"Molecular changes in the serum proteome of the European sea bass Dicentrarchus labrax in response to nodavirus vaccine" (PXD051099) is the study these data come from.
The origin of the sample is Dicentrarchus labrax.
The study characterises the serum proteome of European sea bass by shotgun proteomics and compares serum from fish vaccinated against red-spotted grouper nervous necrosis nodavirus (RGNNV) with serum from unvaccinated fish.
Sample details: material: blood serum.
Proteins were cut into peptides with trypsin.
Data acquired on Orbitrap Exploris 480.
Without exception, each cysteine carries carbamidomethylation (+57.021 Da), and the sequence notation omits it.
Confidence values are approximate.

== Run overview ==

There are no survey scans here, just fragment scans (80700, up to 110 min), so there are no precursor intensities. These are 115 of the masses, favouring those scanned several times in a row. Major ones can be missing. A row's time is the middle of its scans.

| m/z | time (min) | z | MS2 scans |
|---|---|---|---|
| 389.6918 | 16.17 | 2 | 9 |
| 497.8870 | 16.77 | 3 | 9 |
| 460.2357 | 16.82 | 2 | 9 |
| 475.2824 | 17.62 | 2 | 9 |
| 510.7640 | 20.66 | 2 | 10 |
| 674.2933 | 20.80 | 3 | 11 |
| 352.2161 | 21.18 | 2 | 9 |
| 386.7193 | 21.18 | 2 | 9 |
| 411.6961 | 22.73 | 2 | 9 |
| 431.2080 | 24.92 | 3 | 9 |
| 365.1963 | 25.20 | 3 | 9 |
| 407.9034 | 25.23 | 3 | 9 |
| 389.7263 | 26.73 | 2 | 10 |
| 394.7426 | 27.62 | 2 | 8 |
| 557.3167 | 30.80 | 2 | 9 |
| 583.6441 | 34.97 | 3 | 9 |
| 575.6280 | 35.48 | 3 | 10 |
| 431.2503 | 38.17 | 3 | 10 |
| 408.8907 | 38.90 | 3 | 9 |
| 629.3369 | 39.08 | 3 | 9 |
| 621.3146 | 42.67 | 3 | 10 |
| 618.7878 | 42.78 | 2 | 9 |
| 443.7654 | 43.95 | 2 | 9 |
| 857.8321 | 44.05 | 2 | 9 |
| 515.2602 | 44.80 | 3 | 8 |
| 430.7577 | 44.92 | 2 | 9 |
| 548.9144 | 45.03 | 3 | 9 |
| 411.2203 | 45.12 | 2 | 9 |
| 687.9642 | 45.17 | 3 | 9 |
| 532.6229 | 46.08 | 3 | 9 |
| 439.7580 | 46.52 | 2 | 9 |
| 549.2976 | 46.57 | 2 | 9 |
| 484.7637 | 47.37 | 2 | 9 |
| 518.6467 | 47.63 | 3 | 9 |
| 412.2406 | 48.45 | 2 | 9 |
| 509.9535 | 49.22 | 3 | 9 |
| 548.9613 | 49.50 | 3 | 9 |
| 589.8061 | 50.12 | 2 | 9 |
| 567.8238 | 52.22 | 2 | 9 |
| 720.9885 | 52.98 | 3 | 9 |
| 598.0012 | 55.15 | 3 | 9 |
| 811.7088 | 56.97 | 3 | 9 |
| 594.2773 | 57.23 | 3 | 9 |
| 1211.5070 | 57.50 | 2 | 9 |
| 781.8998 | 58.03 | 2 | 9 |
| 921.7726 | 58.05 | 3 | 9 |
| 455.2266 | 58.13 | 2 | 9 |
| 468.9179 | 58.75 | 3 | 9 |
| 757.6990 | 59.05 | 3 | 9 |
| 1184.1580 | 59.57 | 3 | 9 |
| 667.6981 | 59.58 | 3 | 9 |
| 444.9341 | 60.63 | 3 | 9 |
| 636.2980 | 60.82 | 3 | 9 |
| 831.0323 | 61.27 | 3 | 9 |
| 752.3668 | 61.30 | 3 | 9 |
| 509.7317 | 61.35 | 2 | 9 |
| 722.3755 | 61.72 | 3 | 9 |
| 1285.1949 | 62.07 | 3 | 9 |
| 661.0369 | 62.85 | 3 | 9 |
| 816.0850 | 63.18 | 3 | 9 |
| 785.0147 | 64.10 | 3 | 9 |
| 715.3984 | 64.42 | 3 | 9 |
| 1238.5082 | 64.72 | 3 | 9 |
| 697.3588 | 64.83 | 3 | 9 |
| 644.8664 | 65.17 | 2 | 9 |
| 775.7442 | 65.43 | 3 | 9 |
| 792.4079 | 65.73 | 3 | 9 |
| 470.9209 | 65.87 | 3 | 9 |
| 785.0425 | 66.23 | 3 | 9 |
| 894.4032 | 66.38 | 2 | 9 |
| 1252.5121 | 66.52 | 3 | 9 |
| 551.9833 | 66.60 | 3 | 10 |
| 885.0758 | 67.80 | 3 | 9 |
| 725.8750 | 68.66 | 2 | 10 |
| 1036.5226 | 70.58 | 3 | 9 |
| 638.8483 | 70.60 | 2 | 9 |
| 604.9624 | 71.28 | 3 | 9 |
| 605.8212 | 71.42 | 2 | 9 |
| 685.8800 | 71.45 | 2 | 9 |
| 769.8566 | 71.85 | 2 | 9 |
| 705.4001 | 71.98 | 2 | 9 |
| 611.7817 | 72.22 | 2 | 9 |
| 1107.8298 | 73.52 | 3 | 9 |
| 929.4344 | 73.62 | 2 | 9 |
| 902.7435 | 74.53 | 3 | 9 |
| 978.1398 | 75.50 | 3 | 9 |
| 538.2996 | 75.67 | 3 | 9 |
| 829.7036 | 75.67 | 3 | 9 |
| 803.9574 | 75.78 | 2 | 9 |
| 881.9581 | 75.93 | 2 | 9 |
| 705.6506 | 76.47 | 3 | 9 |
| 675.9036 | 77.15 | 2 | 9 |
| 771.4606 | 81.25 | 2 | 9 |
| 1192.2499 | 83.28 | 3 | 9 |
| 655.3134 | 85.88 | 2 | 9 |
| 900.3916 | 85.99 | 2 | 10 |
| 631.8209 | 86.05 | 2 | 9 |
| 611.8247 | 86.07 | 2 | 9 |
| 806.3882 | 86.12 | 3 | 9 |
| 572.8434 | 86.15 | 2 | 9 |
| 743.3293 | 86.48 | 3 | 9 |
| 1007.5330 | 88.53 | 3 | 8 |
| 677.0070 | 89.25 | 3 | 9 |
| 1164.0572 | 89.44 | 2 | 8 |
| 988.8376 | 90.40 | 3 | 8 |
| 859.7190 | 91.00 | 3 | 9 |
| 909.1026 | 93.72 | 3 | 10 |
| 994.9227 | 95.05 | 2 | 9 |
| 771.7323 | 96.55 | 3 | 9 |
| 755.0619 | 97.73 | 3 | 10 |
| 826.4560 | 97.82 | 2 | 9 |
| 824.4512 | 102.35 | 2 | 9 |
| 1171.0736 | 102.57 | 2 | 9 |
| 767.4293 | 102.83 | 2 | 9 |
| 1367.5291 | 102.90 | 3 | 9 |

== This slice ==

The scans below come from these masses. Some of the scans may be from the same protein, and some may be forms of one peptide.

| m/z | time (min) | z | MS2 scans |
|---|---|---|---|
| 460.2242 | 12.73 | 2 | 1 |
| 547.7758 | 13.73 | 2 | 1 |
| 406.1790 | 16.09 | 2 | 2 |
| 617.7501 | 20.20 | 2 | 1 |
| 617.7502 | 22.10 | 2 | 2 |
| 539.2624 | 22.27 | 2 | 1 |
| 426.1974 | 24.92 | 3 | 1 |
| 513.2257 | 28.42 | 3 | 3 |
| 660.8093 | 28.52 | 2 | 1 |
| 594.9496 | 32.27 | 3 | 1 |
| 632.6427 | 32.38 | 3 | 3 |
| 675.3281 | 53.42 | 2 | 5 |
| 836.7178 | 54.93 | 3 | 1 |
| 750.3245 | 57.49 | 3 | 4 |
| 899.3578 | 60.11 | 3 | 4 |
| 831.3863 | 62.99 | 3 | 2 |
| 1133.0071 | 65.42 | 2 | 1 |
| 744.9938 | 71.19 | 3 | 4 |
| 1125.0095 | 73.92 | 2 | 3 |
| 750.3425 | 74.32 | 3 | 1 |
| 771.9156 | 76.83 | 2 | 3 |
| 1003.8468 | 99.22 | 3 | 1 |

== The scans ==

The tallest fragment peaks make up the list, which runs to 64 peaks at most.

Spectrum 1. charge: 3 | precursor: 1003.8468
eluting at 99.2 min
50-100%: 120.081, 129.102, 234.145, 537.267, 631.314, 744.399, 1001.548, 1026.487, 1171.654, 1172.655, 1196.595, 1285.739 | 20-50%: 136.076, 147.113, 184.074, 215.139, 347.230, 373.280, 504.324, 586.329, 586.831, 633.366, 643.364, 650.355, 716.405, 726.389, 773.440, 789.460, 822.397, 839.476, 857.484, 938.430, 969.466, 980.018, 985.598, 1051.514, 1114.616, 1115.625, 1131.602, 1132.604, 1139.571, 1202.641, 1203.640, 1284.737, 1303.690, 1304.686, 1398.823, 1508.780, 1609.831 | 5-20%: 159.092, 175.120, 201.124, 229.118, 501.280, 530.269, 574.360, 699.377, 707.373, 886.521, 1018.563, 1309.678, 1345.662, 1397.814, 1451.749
Assignments:
y1	175.120
y7	707.373
y8	822.397
y9	969.466
y10	1026.487
y11	1139.571
y12	1196.595
y13	1309.678
y19++	980.018
b8	938.430
b9	1051.514
int. PPNVE	537.267
int. PPNVEL	650.355
imm. F	120.081
imm. Y	136.076
Candidates, best first:
#1 YIICTESALPPNVELLGLGFDVTSGTSR, 0.90
From: Complement component C7 (c7a, A0A8C4GTQ5)
Looks chimeric with: RIATMSILDIGLLTGFTANTNDLNLLSK, charge 3, m/z 1002.56; its peaks: y1 147.113, y2 234.145, y3 347.230, y5 574.360, b7 773.440, b8 886.521, b9 1001.548, y10 1131.602, b11 1171.654, y11 1202.641, b12 1284.737, y12 1303.690, b13 1397.814

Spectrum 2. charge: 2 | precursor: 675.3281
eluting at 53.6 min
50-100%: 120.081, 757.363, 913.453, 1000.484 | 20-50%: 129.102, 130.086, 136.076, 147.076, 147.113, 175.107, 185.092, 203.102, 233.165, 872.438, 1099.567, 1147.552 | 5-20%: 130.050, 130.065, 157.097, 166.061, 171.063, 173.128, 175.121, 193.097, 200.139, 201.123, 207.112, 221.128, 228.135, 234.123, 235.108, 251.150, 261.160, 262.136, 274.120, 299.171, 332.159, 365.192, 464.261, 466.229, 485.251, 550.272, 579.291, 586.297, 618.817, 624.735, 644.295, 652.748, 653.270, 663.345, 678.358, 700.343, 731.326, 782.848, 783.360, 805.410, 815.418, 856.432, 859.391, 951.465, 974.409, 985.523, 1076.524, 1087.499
Assignments:
y1	175.121
y3	485.251
y4	586.297
y5	700.343
y6	757.363
y7	856.432
y8	913.453
y9	1000.484
y10	1147.552
b2	203.102
b2-H2O	185.092
b3-H2O	332.159
a2	175.107
int. GV-CO	129.102
int. GV	157.097
int. FS-CO	207.112
int. FS	235.108
imm. F	120.081
imm. Y	136.076
Candidates, best first:
#1 TTFSGVGNTFYR, 0.99
From: Complement component C7 (c7a, A0A8C4GTQ5)

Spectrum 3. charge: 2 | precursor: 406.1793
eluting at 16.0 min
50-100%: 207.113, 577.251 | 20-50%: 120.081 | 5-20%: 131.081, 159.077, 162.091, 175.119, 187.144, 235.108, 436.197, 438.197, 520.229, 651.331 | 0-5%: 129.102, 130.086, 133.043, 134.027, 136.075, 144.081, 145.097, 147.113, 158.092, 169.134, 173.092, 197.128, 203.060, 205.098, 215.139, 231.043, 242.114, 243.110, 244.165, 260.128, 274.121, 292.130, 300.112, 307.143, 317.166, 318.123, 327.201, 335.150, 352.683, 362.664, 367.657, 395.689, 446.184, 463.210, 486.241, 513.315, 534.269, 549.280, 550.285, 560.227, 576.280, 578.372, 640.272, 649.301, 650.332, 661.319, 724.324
Assignments:
y1	175.119
y2	335.150
y3	463.210
y4	520.229
y5	577.251
y6	724.324
y6++	362.664
b2	235.108
b3	292.130
y1-NH3	158.092
y2-NH3	318.123
y3-NH3	446.184
y5-NH3	560.227
b3-H2O	274.121
a2	207.113
int. FG	205.098
int. GGQ	243.110
imm. F	120.081
imm. C(cam)	133.043
Candidates, best first:
#1 SFGGQCR, 0.99
From: Complement component C7 (c7a, A0A8C4GTQ5)

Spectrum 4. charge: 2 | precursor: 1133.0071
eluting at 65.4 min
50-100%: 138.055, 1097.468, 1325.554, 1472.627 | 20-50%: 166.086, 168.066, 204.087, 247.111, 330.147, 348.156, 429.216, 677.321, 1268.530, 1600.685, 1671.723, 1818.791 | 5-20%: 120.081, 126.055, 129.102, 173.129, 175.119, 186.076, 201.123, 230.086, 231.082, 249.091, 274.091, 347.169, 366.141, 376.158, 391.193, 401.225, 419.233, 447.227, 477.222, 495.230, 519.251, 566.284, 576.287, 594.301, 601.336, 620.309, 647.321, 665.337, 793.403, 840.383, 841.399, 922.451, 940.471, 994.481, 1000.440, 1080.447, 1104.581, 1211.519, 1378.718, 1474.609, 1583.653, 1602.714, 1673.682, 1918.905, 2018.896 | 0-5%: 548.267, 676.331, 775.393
Assignments:
y1	175.119
y3	391.193
y4	519.251
y5	620.309
y6	677.321
y7	840.383
y9	1097.468
y10	1211.519
y11	1268.530
y12	1325.554
y13	1472.627
y14	1600.685
y15	1671.723
y16	1818.791
y18	2018.896
b2	247.111
b3	348.156
b4	447.227
b5	594.301
b6	665.337
b7	793.403
b8	940.471
y9-NH3	1080.447
y14-NH3	1583.653
b3-H2O	330.147
b4-H2O	429.216
b5-H2O	576.287
b6-CH4SO	601.336
b6-H2O	647.321
b7-H2O	775.393
b8-H2O	922.451
a4	419.233
int. TV-CO	173.129
int. TV	201.123
int. M[Oxidation]T-H2O	231.082
int. M[Oxidation]T	249.091
int. FAQ	347.169
int. M[Oxidation]TVF	495.230
imm. F	120.081
Candidates, best first:
#1 VM[Oxidation]TVFAQFGGNPCYGTQSER, 0.99
From: Complement component C7 (c7a, A0A8C4GTQ5)

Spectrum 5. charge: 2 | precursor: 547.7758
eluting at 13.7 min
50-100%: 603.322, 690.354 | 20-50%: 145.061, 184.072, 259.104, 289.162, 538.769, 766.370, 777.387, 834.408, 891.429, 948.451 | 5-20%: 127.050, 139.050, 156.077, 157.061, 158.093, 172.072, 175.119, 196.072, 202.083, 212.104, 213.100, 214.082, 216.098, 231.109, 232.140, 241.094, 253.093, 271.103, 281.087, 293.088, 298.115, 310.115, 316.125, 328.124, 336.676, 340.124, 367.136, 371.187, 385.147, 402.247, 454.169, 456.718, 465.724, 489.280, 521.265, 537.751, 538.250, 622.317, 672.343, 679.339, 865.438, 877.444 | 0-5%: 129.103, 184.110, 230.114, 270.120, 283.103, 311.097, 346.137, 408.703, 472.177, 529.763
Assignments:
y1	175.119
y5	521.265
y6	622.317
y7	679.339
y8	766.370
y9	865.438
b2	230.114
y1-NH3	158.093
b2-H2O	212.104
precursor-H2O++	538.769
Candidates, best first:
#1 QTVSGTTTGSR, 0.90
From: Complement component C7 (c7a, A0A8C4GTQ5)

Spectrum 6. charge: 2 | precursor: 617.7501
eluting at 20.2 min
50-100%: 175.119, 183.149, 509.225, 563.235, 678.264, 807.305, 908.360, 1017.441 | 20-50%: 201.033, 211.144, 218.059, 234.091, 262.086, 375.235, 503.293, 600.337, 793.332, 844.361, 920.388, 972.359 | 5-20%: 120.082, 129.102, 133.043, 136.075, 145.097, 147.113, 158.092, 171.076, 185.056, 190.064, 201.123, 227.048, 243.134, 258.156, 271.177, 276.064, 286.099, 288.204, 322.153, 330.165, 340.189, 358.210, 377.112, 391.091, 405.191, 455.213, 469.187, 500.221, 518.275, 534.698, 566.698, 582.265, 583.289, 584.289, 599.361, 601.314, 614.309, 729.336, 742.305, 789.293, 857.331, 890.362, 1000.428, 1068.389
Assignments:
y1	175.119
y5	563.235
y6	678.264
y7	807.305
y8	920.388
y9	1017.441
y9++	509.225
b2	218.059
y1-NH3	158.092
y7-H2O	789.293
y9-H2O++	500.221
a2	190.064
int. PL-CO	183.149
int. PL	211.144
int. LE	243.134
int. PLE	340.189
int. PLED	455.213
imm. C(cam)	133.043
Candidates, best first:
#1 GCPLEDGCGNR, 0.99
From: Complement component C7 (c7a, A0A8C4GTQ5)

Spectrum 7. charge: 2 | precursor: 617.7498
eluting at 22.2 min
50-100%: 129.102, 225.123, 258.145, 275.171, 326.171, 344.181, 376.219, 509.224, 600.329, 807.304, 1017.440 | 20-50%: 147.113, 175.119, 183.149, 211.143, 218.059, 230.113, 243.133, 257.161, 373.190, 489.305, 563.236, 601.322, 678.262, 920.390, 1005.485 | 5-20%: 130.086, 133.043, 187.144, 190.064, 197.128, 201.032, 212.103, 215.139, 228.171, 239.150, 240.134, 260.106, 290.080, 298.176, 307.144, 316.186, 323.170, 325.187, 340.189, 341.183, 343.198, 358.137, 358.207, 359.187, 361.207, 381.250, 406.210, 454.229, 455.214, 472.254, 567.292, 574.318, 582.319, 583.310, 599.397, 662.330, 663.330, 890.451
The same precursor as scan 6, but 2 min later. The peaks in common include scan 6's b2, y1, y5, y6, y7, y8, y9 and y9++.
Assignments:
y1	175.119
y5	563.236
y6	678.262
y7	807.304
y8	920.390
y9	1017.440
y9++	509.224
b2	218.059
a2	190.064
int. PLE	340.189
int. PLED	455.214
imm. C(cam)	133.043
Candidates, best first:
#1 GCPLEDGCGNR, 0.99
From: Complement component C7 (c7a, A0A8C4GTQ5)

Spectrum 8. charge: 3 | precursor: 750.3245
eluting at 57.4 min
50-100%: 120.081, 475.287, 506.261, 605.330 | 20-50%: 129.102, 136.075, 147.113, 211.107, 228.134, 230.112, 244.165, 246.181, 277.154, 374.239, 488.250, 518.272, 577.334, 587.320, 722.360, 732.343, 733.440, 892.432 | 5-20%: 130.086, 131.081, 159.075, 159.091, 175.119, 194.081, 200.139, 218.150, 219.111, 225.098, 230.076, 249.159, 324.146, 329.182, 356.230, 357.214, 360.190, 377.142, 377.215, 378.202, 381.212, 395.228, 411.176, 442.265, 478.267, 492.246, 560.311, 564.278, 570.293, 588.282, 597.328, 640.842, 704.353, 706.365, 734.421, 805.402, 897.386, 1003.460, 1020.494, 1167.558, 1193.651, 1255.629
Assignments:
y1	147.113
y2	218.150
y3	381.212
y4	518.272
y5	704.353
y6	805.402
y7	892.432
y8	1020.494
y9	1167.558
b2	228.134
y1-H2O	129.102
y1-NH3	130.086
y8-NH3	1003.460
b2-NH3	211.107
a2	200.139
imm. F	120.081
imm. Y	136.075
imm. W	159.091
Candidates, best first:
#1 VQNDFSDEM[Oxidation]FQSTWHYAK, 0.99
From: Complement component C7 (c7a, A0A8C4GTQ5)

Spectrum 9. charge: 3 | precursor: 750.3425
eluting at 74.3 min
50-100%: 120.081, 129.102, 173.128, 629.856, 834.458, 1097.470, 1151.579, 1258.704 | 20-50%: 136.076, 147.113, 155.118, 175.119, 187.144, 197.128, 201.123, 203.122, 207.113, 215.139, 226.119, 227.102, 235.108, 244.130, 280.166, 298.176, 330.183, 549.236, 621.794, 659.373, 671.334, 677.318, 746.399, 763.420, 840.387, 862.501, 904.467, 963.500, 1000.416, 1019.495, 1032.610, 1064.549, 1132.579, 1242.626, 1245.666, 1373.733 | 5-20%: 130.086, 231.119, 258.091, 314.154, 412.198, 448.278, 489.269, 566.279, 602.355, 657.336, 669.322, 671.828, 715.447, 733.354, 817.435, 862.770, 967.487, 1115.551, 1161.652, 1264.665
Compared with scan 4, the neutral mass is about 15.99 Da lighter. Recurring here: scan 4's y1, y6, y7 and y9. Shifted by that mass: scan 4's b2 to 231.119.
Assignments:
y1	175.119
y6	677.318
y7	840.387
y8	1000.416
y9	1097.470
y9++	549.236
b2	231.119
b3-H2O	314.154
a2	203.122
imm. F	120.081
imm. Y	136.076
Candidates, best first:
#1 VMTVFAQFGGNPCYGTQSER, 0.90
From: Complement component C7 (c7a, A0A8C4GTQ5)
Looks chimeric with: FSISTEASLDSTLK, charge 2, m/z 749.88; its peaks: y1 147.113, b2 235.108, y4 448.278, y7 763.420, y8 834.458, y9 963.500, y10 1064.549, y11 1151.579, y12 1264.665

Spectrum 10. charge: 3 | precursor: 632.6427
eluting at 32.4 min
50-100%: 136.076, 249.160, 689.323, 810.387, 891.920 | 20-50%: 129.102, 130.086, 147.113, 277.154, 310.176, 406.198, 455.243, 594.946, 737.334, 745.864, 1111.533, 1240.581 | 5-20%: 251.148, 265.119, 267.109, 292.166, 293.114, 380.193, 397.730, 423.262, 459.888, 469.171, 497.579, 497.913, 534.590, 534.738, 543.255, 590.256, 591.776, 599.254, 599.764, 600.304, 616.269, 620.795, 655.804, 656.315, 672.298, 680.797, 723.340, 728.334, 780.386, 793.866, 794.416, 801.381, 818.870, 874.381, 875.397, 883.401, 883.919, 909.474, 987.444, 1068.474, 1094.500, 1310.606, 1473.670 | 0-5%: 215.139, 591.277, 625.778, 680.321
Assignments:
y1	147.113
y2	310.176
y3	423.262
y6++	397.730
y7	909.474
y7++	455.243
y9	1111.533
y10	1240.581
y10++	620.795
y11++	689.323
y12++	745.864
y12+++	497.579
y13++	810.387
y14++	891.920
y14+++	594.946
b2	277.154
b3	406.198
b8	987.444
b12	1473.670
b12++	737.334
y1-H2O	129.102
y1-NH3	130.086
y2-H2O	292.166
y11-H2O++	680.321
y13-H2O++	801.381
y14-NH3++	883.401
b12-H2O++	728.334
a2	249.160
int. LH	251.148
int. YE-CO	265.119
int. HE	267.109
int. YE	293.114
int. ELH	380.193
int. HESD	469.171
int. YELH	543.255
imm. Y	136.076
y12+++ isotope	497.913
Candidates, best first:
#1 IYELHESDDRSQIYK, 0.99
From: Complement component C7 (c7a, A0A8C4GTQ5)

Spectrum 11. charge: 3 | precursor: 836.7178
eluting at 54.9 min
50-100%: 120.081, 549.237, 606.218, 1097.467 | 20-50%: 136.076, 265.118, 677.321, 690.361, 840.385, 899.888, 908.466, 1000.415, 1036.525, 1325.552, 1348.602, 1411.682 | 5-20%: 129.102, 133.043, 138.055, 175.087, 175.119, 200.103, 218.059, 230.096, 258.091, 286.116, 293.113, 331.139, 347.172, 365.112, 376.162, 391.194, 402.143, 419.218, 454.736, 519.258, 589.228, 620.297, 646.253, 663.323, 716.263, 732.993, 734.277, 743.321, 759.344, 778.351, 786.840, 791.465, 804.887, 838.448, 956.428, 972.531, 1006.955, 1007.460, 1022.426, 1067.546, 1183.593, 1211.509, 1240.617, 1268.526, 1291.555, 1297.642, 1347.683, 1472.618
Against scan 4, the neutral mass is about 243.13 Da heavier. Recurring here: scan 4's y5, y6, y7, y9, y10, y11, y12 and y13. Shifted by that mass: scan 4's b4 to 690.361 (b6 here), b6 to 908.466 (b8 here), b7 to 1036.525 (b9 here), b8 to 1183.593 (b10 here).
Assignments:
y1	175.119
y3	391.194
y5	620.297
y6	677.321
y7	840.385
y8	1000.415
y9	1097.467
y9++	549.237
y10	1211.509
y11	1268.526
y12	1325.552
y13	1472.618
b6	690.361
b7++	419.218
b8	908.466
b8++	454.736
b9	1036.525
b10	1183.593
b11	1240.617
b12	1297.642
b13	1411.682
b9-CH4SO	972.531
b13-CH4SO	1347.683
int. AQ	200.103
int. PC-CO	230.096
int. PC	258.091
int. FAQ	347.172
int. FGGN	376.162
imm. F	120.081
imm. C(cam)	133.043
imm. Y	136.076
Candidates, best first:
#1 SRVM[Oxidation]TVFAQFGGNPCYGTQSER, 0.99
From: Complement component C7 (c7a, A0A8C4GTQ5)

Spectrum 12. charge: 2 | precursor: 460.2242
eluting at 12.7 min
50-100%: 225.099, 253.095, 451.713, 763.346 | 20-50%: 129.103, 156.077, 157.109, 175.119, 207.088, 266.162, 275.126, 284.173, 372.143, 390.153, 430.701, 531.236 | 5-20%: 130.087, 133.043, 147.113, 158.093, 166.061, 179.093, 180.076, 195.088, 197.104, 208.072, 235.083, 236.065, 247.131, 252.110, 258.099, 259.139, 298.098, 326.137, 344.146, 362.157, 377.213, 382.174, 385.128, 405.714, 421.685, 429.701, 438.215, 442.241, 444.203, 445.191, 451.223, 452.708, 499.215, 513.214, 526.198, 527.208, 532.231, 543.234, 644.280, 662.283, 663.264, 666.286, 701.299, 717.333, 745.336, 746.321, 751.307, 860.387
Assignments:
y1	175.119
y3	377.213
y5	666.286
y6	763.346
y6++	382.174
b4	543.234
b5	644.280
b6	745.336
y1-H2O	157.109
y1-NH3	158.093
y2-NH3	259.139
y6-NH3	746.321
a6	717.333
precursor-H2O++	451.223
precursor-NH3++	451.713
imm. C(cam)	133.043
Candidates, best first:
#1 RPCETTR, 0.99
From: Complement component C7 (c7a, A0A8C4GTQ5)

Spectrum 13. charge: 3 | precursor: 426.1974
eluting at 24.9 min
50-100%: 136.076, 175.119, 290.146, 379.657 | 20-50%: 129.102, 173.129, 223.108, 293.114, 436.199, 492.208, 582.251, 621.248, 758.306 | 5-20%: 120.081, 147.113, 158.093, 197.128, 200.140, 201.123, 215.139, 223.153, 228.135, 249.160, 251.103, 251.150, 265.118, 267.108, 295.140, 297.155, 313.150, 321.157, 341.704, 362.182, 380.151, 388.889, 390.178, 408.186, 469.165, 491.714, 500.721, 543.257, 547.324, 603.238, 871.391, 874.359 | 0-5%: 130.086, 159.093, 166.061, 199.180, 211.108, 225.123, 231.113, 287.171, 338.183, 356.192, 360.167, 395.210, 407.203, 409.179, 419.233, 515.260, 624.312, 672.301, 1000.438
Relative to scan 10, this peptide measures about 619.34 Da lighter. Shifted by that mass, divided by the ion's charge: that scan's y7 to 290.146 (y2 here), y9 to 492.208 (y4 here), y10 to 621.248 (y5 here), y11++ to 379.657 (y6++ here), y12++ to 436.199 (y7++ here).
Assignments:
y1	175.119
y2	290.146
y4	492.208
y5	621.248
y6	758.306
y6++	379.657
y7	871.391
y7++	436.199
y8	1000.438
y8++	500.721
y9++	582.251
y1-NH3	158.093
y5-H2O	603.238
y8-H2O++	491.714
a2	249.160
int. LH	251.150
int. YE-CO	265.118
int. HE	267.108
int. YE	293.114
int. HESD	469.165
int. YELH	543.257
imm. Y	136.076
Candidates, best first:
#1 IYELHESDDR, 0.99
From: Complement component C7 (c7a, A0A8C4GTQ5)

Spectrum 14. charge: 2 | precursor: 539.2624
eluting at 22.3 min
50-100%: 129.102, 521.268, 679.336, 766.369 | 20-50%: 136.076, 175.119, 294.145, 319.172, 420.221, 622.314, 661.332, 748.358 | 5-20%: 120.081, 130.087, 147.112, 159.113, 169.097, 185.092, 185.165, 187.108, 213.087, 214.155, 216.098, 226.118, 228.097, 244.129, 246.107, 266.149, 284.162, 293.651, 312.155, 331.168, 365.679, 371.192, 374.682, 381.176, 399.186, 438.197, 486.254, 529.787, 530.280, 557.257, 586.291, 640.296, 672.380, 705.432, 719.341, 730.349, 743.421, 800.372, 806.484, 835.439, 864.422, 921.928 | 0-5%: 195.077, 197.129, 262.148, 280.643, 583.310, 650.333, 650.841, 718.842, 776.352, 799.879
Compared with scan 5, the neutral mass is about 17.03 Da lighter. Recurring here: that scan's y1, y5, y6, y7 and y8. Shifted by that mass: that scan's b2 to 213.087.
Assignments:
y1	175.119
y2	262.148
y3	319.172
y4	420.221
y5	521.268
y6	622.314
y7	679.336
y8	766.369
b2	213.087
b3	312.155
b4	399.186
b6	557.257
y7-H2O	661.332
y7-H2O++	331.168
y8-H2O	748.358
y8-H2O++	374.682
b2-H2O	195.077
b3-H2O	294.145
b4-H2O	381.176
b5-H2O	438.197
b7-H2O	640.296
a2	185.092
a3	284.162
a4	371.192
int. VS-CO	159.113
int. VS-H2O	169.097
int. VS	187.108
int. VSG-H2O	226.118
int. SGT-H2O	228.097
int. VSG	244.129
int. SGT	246.107
Candidates, best first:
#1 [Gln->pyro-Glu]-QTVSGTTTGSR, 0.99
From: Complement component C7 (c7a, A0A8C4GTQ5)

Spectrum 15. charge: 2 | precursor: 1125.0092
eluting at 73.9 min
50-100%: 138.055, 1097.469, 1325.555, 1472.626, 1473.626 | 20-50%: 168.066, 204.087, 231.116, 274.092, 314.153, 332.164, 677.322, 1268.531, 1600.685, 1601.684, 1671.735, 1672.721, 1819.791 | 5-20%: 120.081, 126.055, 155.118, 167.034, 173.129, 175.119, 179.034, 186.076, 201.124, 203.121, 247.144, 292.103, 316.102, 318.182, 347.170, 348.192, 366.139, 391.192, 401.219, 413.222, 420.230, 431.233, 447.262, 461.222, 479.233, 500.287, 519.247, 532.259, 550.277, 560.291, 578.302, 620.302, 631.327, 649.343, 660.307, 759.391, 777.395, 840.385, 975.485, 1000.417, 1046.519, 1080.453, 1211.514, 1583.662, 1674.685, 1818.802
The same neutral mass as scan 9, in a different charge state and at about the same time. Recurring here: that scan's b2, y1, y6, y7, y8 and y9.
Assignments:
y1	175.119
y3	391.192
y5	620.302
y6	677.322
y7	840.385
y8	1000.417
y9	1097.469
y10	1211.514
y11	1268.531
y12	1325.555
y13	1472.626
y14	1600.685
y15	1671.735
y16	1818.802
b2	231.116
b3	332.164
b4	431.233
b5	578.302
b6	649.343
b7	777.395
y9-NH3	1080.453
y14-NH3	1583.662
b3-H2O	314.153
b4-H2O	413.222
b5-H2O	560.291
b6-H2O	631.327
b7-H2O	759.391
a2	203.121
int. TV-CO	173.129
int. TV	201.124
int. VF	247.144
int. VFA	318.182
int. FAQ	347.170
int. TVF	348.192
int. MTVF	479.233
imm. F	120.081
y13 isotope	1473.626
y14 isotope	1601.684
y16 isotope	1819.791
Candidates, best first:
#1 VMTVFAQFGGNPCYGTQSER, 0.99
From: Complement component C7 (c7a, A0A8C4GTQ5)

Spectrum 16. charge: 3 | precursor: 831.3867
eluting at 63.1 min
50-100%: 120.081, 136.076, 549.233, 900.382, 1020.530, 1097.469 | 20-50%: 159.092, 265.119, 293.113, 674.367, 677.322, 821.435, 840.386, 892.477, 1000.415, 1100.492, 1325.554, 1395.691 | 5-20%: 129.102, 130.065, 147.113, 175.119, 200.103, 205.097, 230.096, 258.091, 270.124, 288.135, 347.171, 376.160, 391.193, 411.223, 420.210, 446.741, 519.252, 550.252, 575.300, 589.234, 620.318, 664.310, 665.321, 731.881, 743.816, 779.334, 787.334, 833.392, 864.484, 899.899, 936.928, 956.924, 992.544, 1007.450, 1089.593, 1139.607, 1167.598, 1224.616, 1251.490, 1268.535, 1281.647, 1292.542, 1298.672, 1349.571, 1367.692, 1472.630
Against scan 11, the neutral mass is about 15.99 Da lighter. Recurring here: scan 11's y6, y7, y8, y9, y9++, y11, y12 and y13. Moved by the same mass, divided by the ion's charge: scan 11's b6 to 674.367, b7++ to 411.223, b8 to 892.477, b8++ to 446.741, b9 to 1020.530.
Assignments:
y1	175.119
y3	391.193
y4	519.252
y6	677.322
y7	840.386
y8	1000.415
y9	1097.469
y9++	549.233
y11	1268.535
y12	1325.554
y13	1472.630
b5	575.300
b6	674.367
b7	821.435
b7++	411.223
b8	892.477
b8++	446.741
b9	1020.530
b10	1167.598
b11	1224.616
b12	1281.647
b13	1395.691
b17++	936.928
b16-NH3++	899.899
a10	1139.607
a13	1367.692
int. AQ	200.103
int. FG	205.097
int. PC-CO	230.096
int. PC	258.091
int. FAQ	347.171
int. FGGN	376.160
imm. F	120.081
imm. Y	136.076
Candidates, best first:
#1 SRVMTVFAQFGGNPCYGTQSER, 0.99
From: Complement component C7 (c7a, A0A8C4GTQ5)

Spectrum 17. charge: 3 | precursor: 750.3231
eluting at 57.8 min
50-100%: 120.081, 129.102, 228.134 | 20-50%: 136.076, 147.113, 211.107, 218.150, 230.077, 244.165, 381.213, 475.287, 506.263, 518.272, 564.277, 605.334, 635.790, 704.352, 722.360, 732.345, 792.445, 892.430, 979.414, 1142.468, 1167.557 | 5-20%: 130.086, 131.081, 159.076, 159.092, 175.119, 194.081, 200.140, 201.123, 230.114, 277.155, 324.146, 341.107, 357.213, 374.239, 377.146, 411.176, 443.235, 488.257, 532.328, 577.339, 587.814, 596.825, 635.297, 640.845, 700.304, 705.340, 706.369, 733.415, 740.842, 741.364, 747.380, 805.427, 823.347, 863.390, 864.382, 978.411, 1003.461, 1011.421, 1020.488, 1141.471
The same precursor as scan 8 and at about the same time. The peaks in common include scan 8's y1, y2, y3, y4, y5, y7, y8 and y9.
Assignments:
y1	147.113
y2	218.150
y3	381.213
y4	518.272
y5	704.352
y7	892.430
y8	1020.488
y9	1167.557
y13++	823.347
y16++	1011.421
b2	228.134
y1-H2O	129.102
y1-NH3	130.086
y2-NH3	201.123
y8-NH3	1003.461
y16-CH4SO++	979.414
b2-NH3	211.107
a2	200.140
int. NDF	377.146
imm. F	120.081
imm. Y	136.076
imm. W	159.092
Candidates, best first:
#1 VQNDFSDEM[Oxidation]FQSTWHYAK, 0.99
From: Complement component C7 (c7a, A0A8C4GTQ5)

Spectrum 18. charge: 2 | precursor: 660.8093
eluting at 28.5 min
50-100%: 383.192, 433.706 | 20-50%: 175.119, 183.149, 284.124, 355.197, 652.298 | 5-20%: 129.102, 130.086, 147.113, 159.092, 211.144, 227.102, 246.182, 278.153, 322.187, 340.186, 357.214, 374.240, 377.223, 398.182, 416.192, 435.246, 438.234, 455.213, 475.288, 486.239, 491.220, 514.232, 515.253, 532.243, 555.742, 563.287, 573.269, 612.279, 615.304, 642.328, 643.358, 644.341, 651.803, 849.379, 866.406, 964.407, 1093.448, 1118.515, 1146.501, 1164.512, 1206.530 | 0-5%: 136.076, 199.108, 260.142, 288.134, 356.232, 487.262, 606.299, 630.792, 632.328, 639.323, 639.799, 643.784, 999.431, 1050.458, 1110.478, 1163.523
Assignments:
y1	175.119
y2	322.187
y7	866.406
y7++	433.706
y8++	491.220
y9	1110.478
y9++	555.742
y10++	612.279
b2	211.144
b3	340.186
b4	455.213
b9	999.431
b10	1146.501
y5-NH3	632.328
y7-NH3	849.379
y8-NH3	964.407
y9-NH3	1093.448
y10-NH3	1206.530
a2	183.149
precursor-H2O++	651.803
precursor-NH3++	652.298
Candidates, best first:
#1 PLEDGCGNRFR, 0.99
From: Complement component C7 (c7a, A0A8C4GTQ5)

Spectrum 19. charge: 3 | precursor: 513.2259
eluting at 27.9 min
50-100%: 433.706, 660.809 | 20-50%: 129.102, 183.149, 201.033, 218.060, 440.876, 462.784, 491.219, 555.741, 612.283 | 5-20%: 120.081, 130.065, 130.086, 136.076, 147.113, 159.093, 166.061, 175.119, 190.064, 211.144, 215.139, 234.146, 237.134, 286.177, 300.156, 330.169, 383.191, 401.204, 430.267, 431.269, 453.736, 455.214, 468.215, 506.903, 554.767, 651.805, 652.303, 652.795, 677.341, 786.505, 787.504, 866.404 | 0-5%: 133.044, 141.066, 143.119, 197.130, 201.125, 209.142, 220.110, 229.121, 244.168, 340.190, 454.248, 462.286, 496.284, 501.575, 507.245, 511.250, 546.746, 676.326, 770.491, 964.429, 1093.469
Compared with scan 18, this peptide measures about 217.05 Da heavier. Recurring here: scan 18's y1, y7, y7++, y8++, y9++ and y10++.
Assignments:
y1	175.119
y7	866.404
y7++	433.706
y8++	491.219
y9++	555.741
y10++	612.283
y11++	660.809
y11+++	440.876
b2	218.060
y11-H2O++	651.805
a2	190.064
int. PL-CO	183.149
int. PL	211.144
int. PLED	455.214
imm. F	120.081
imm. C(cam)	133.044
Candidates, best first:
#1 GCPLEDGCGNRFR, 0.99
From: Complement component C7 (c7a, A0A8C4GTQ5)

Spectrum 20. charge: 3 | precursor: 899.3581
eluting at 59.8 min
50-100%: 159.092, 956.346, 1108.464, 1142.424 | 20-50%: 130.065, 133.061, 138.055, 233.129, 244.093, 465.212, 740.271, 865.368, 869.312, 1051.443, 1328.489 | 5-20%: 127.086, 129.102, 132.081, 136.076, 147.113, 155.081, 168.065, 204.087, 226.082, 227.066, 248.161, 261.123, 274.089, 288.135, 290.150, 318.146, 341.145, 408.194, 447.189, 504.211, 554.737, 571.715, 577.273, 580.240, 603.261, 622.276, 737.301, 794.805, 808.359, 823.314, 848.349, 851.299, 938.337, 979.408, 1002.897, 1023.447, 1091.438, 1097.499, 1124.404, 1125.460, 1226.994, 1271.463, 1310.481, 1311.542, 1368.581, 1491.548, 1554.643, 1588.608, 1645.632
Assignments:
y1	147.113
y2	248.161
y3	408.194
y4	465.212
y5	580.240
y6	740.271
y7	869.312
y8	956.346
y9	1142.424
y9++	571.715
y10	1271.463
y11	1328.489
y12	1491.548
y13	1588.608
y13++	794.805
y14	1645.632
y14++	823.314
y20++	1226.994
b2	244.093
b3	341.145
b5	577.273
b6	737.301
b7	865.368
b8	1051.443
b9	1108.464
b9++	554.737
b10++	603.261
b11	1368.581
b13	1554.643
y1-H2O	129.102
y7-H2O	851.299
y8-H2O	938.337
y9-H2O	1124.404
y11-H2O	1310.481
b2-H2O	226.082
b2-NH3	227.066
b9-NH3	1091.438
a8	1023.447
int. GP-CO	127.086
int. GP	155.081
int. PY-CO	233.129
int. PY	261.123
int. GPY	318.146
int. PYGE	447.189
int. PVHCQ	622.276
int. PVHCQW	808.359
imm. Y	136.076
imm. W	159.092
Candidates, best first:
#1 DQPVHCQWGPYGEWSECDGCTK, 0.99
From: Complement component C7 (c7a, A0A8C4GTQ5)

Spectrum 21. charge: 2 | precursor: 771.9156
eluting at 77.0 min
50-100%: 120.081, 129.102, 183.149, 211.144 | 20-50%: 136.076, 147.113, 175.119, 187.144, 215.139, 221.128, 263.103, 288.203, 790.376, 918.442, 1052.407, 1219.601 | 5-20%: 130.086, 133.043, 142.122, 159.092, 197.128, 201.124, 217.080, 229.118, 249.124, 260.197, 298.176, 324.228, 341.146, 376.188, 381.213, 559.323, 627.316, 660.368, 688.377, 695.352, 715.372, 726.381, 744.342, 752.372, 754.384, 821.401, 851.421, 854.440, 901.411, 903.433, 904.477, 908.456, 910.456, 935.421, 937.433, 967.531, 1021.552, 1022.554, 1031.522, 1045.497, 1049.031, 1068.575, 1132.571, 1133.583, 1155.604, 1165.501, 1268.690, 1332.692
Assignments:
y1	147.113
y5	627.316
y6	790.376
y7	918.442
y8	1031.522
y9	1132.571
y10	1219.601
y11	1332.692
y12++	715.372
b2	211.144
b3	324.228
y1-H2O	129.102
y1-NH3	130.086
y3-NH3	376.188
y6-CH4SO	726.381
y7-CH4SO	854.440
y7-NH3	901.411
y8-CH4SO	967.531
y9-CH4SO	1068.575
y10-CH4SO	1155.604
y11-CH4SO	1268.690
b10-NH3	1133.583
a2	183.149
int. TI-CO	187.144
int. TI-H2O	197.128
int. LS	201.124
int. TI	215.139
int. PLS	298.176
imm. F	120.081
imm. Y	136.076
Candidates, best first:
#1 LPLSTIQYSFM[Oxidation]VK, 0.99
From: Complement component C7 (c7a, A0A8C4GTQ5)

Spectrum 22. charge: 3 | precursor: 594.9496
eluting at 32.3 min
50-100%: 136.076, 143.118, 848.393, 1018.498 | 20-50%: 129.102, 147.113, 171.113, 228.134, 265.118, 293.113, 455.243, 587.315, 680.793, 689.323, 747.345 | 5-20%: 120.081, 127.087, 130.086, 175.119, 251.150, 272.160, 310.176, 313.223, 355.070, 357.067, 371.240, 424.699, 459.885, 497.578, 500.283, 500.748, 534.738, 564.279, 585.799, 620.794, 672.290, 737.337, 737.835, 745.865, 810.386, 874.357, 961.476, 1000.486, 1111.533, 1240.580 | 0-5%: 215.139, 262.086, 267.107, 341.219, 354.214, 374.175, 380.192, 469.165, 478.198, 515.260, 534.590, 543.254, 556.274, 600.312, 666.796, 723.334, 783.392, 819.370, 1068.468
Compared with scan 10, this peptide measures about 113.08 Da lighter. Shared peaks include scan 10's y7++, y9, y10, y10++, y11++, y12++, y12+++ and y13++. Moved by the same mass, divided by the ion's charge: that scan's b3 to 293.113 (b2 here), b8 to 874.357 (b7 here), b12++ to 680.793 (b11++ here).
Assignments:
y1	147.113
y2	310.176
y7++	455.243
y9	1111.533
y9++	556.274
y10	1240.580
y10++	620.794
y11++	689.323
y11+++	459.885
y12++	745.865
y12+++	497.578
y13++	810.386
b2	293.113
b4	543.254
b7	874.357
b11++	680.793
b12++	737.337
y1-H2O	129.102
y1-NH3	130.086
a2	265.118
a4	515.260
int. ELH	380.192
int. HESD	469.165
imm. Y	136.076
b12++ isotope	737.835
Candidates, best first:
#1 YELHESDDRSQIYK, 0.99
From: Complement component C7 (c7a, A0A8C4GTQ5)

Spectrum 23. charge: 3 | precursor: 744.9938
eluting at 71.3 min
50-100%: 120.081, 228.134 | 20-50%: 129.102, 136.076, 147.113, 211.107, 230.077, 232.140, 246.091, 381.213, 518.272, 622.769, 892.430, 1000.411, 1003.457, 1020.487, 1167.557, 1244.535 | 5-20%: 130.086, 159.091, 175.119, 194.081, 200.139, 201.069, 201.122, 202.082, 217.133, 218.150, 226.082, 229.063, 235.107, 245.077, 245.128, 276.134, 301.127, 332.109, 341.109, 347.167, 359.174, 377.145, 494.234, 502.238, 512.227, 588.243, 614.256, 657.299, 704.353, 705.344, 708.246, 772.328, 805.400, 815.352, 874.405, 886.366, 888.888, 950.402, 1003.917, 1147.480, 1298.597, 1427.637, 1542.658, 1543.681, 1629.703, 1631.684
Relative to scan 17, the neutral mass is about 15.99 Da lighter. The peaks in common include that scan's y1, y2, y3, y4, y5, y7, y8 and y9. Moved by the same mass, divided by the ion's charge: scan 17's y13++ to 815.352.
Assignments:
y1	147.113
y2	218.150
y3	381.213
y4	518.272
y5	704.353
y6	805.400
y7	892.430
y8	1020.487
y9	1167.557
y10	1298.597
y11	1427.637
y12	1542.658
y13	1629.703
y13++	815.352
y14++	888.888
b2	228.134
y1-H2O	129.102
y1-NH3	130.086
y2-NH3	201.122
y8-NH3	1003.457
y8-NH3++	502.238
b2-NH3	211.107
a2	200.139
int. ND-CO	202.082
int. ND	230.077
int. FS	235.107
int. DE	245.077
int. FQ	276.134
int. HY	301.127
int. SDE	332.109
int. NDF	377.145
int. STWH	512.227
imm. F	120.081
imm. Y	136.076
imm. W	159.091
Candidates, best first:
#1 VQNDFSDEMFQSTWHYAK, 0.99
From: Complement component C7 (c7a, A0A8C4GTQ5)

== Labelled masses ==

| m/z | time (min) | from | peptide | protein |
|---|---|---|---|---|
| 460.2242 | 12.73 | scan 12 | RPCETTR | c7a |
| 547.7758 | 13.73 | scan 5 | QTVSGTTTGSR | c7a |
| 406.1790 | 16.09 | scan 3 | SFGGQCR | c7a |
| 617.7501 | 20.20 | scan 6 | GCPLEDGCGNR | c7a |
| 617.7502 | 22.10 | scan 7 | GCPLEDGCGNR | c7a |
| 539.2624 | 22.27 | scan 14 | [Gln->pyro-Glu]-QTVSGTTTGSR | c7a |
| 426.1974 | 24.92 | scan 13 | IYELHESDDR | c7a |
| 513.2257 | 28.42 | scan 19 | GCPLEDGCGNRFR | c7a |
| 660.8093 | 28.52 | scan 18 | PLEDGCGNRFR | c7a |
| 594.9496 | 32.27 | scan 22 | YELHESDDRSQIYK | c7a |
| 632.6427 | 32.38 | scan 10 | IYELHESDDRSQIYK | c7a |
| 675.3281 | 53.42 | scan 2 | TTFSGVGNTFYR | c7a |
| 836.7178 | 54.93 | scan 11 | SRVM[Oxidation]TVFAQFGGNPCYGTQSER | c7a |
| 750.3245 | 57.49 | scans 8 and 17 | VQNDFSDEM[Oxidation]FQSTWHYAK | c7a |
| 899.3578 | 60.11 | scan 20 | DQPVHCQWGPYGEWSECDGCTK | c7a |
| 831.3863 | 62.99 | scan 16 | SRVMTVFAQFGGNPCYGTQSER | c7a |
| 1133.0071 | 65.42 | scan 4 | VM[Oxidation]TVFAQFGGNPCYGTQSER | c7a |
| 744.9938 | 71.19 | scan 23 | VQNDFSDEMFQSTWHYAK | c7a |
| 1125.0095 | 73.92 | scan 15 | VMTVFAQFGGNPCYGTQSER | c7a |
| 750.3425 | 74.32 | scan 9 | VMTVFAQFGGNPCYGTQSER | c7a |
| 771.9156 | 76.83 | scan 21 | LPLSTIQYSFM[Oxidation]VK | c7a |
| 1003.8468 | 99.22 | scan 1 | YIICTESALPPNVELLGLGFDVTSGTSR | c7a |

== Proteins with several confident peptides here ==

- Scans 1, 2, 3, 4, 5, 6, 7, 8, 9, 10, 11, 12, 13, 14, 15, 16, 17, 18, 19, 20, 21, 22 and 23: 16 peptides of Complement component C7 (c7a, A0A8C4GTQ5). These scans cover residues 26-47, 52-93, 127-154, 162-211 and 217-242 of its 841 residues.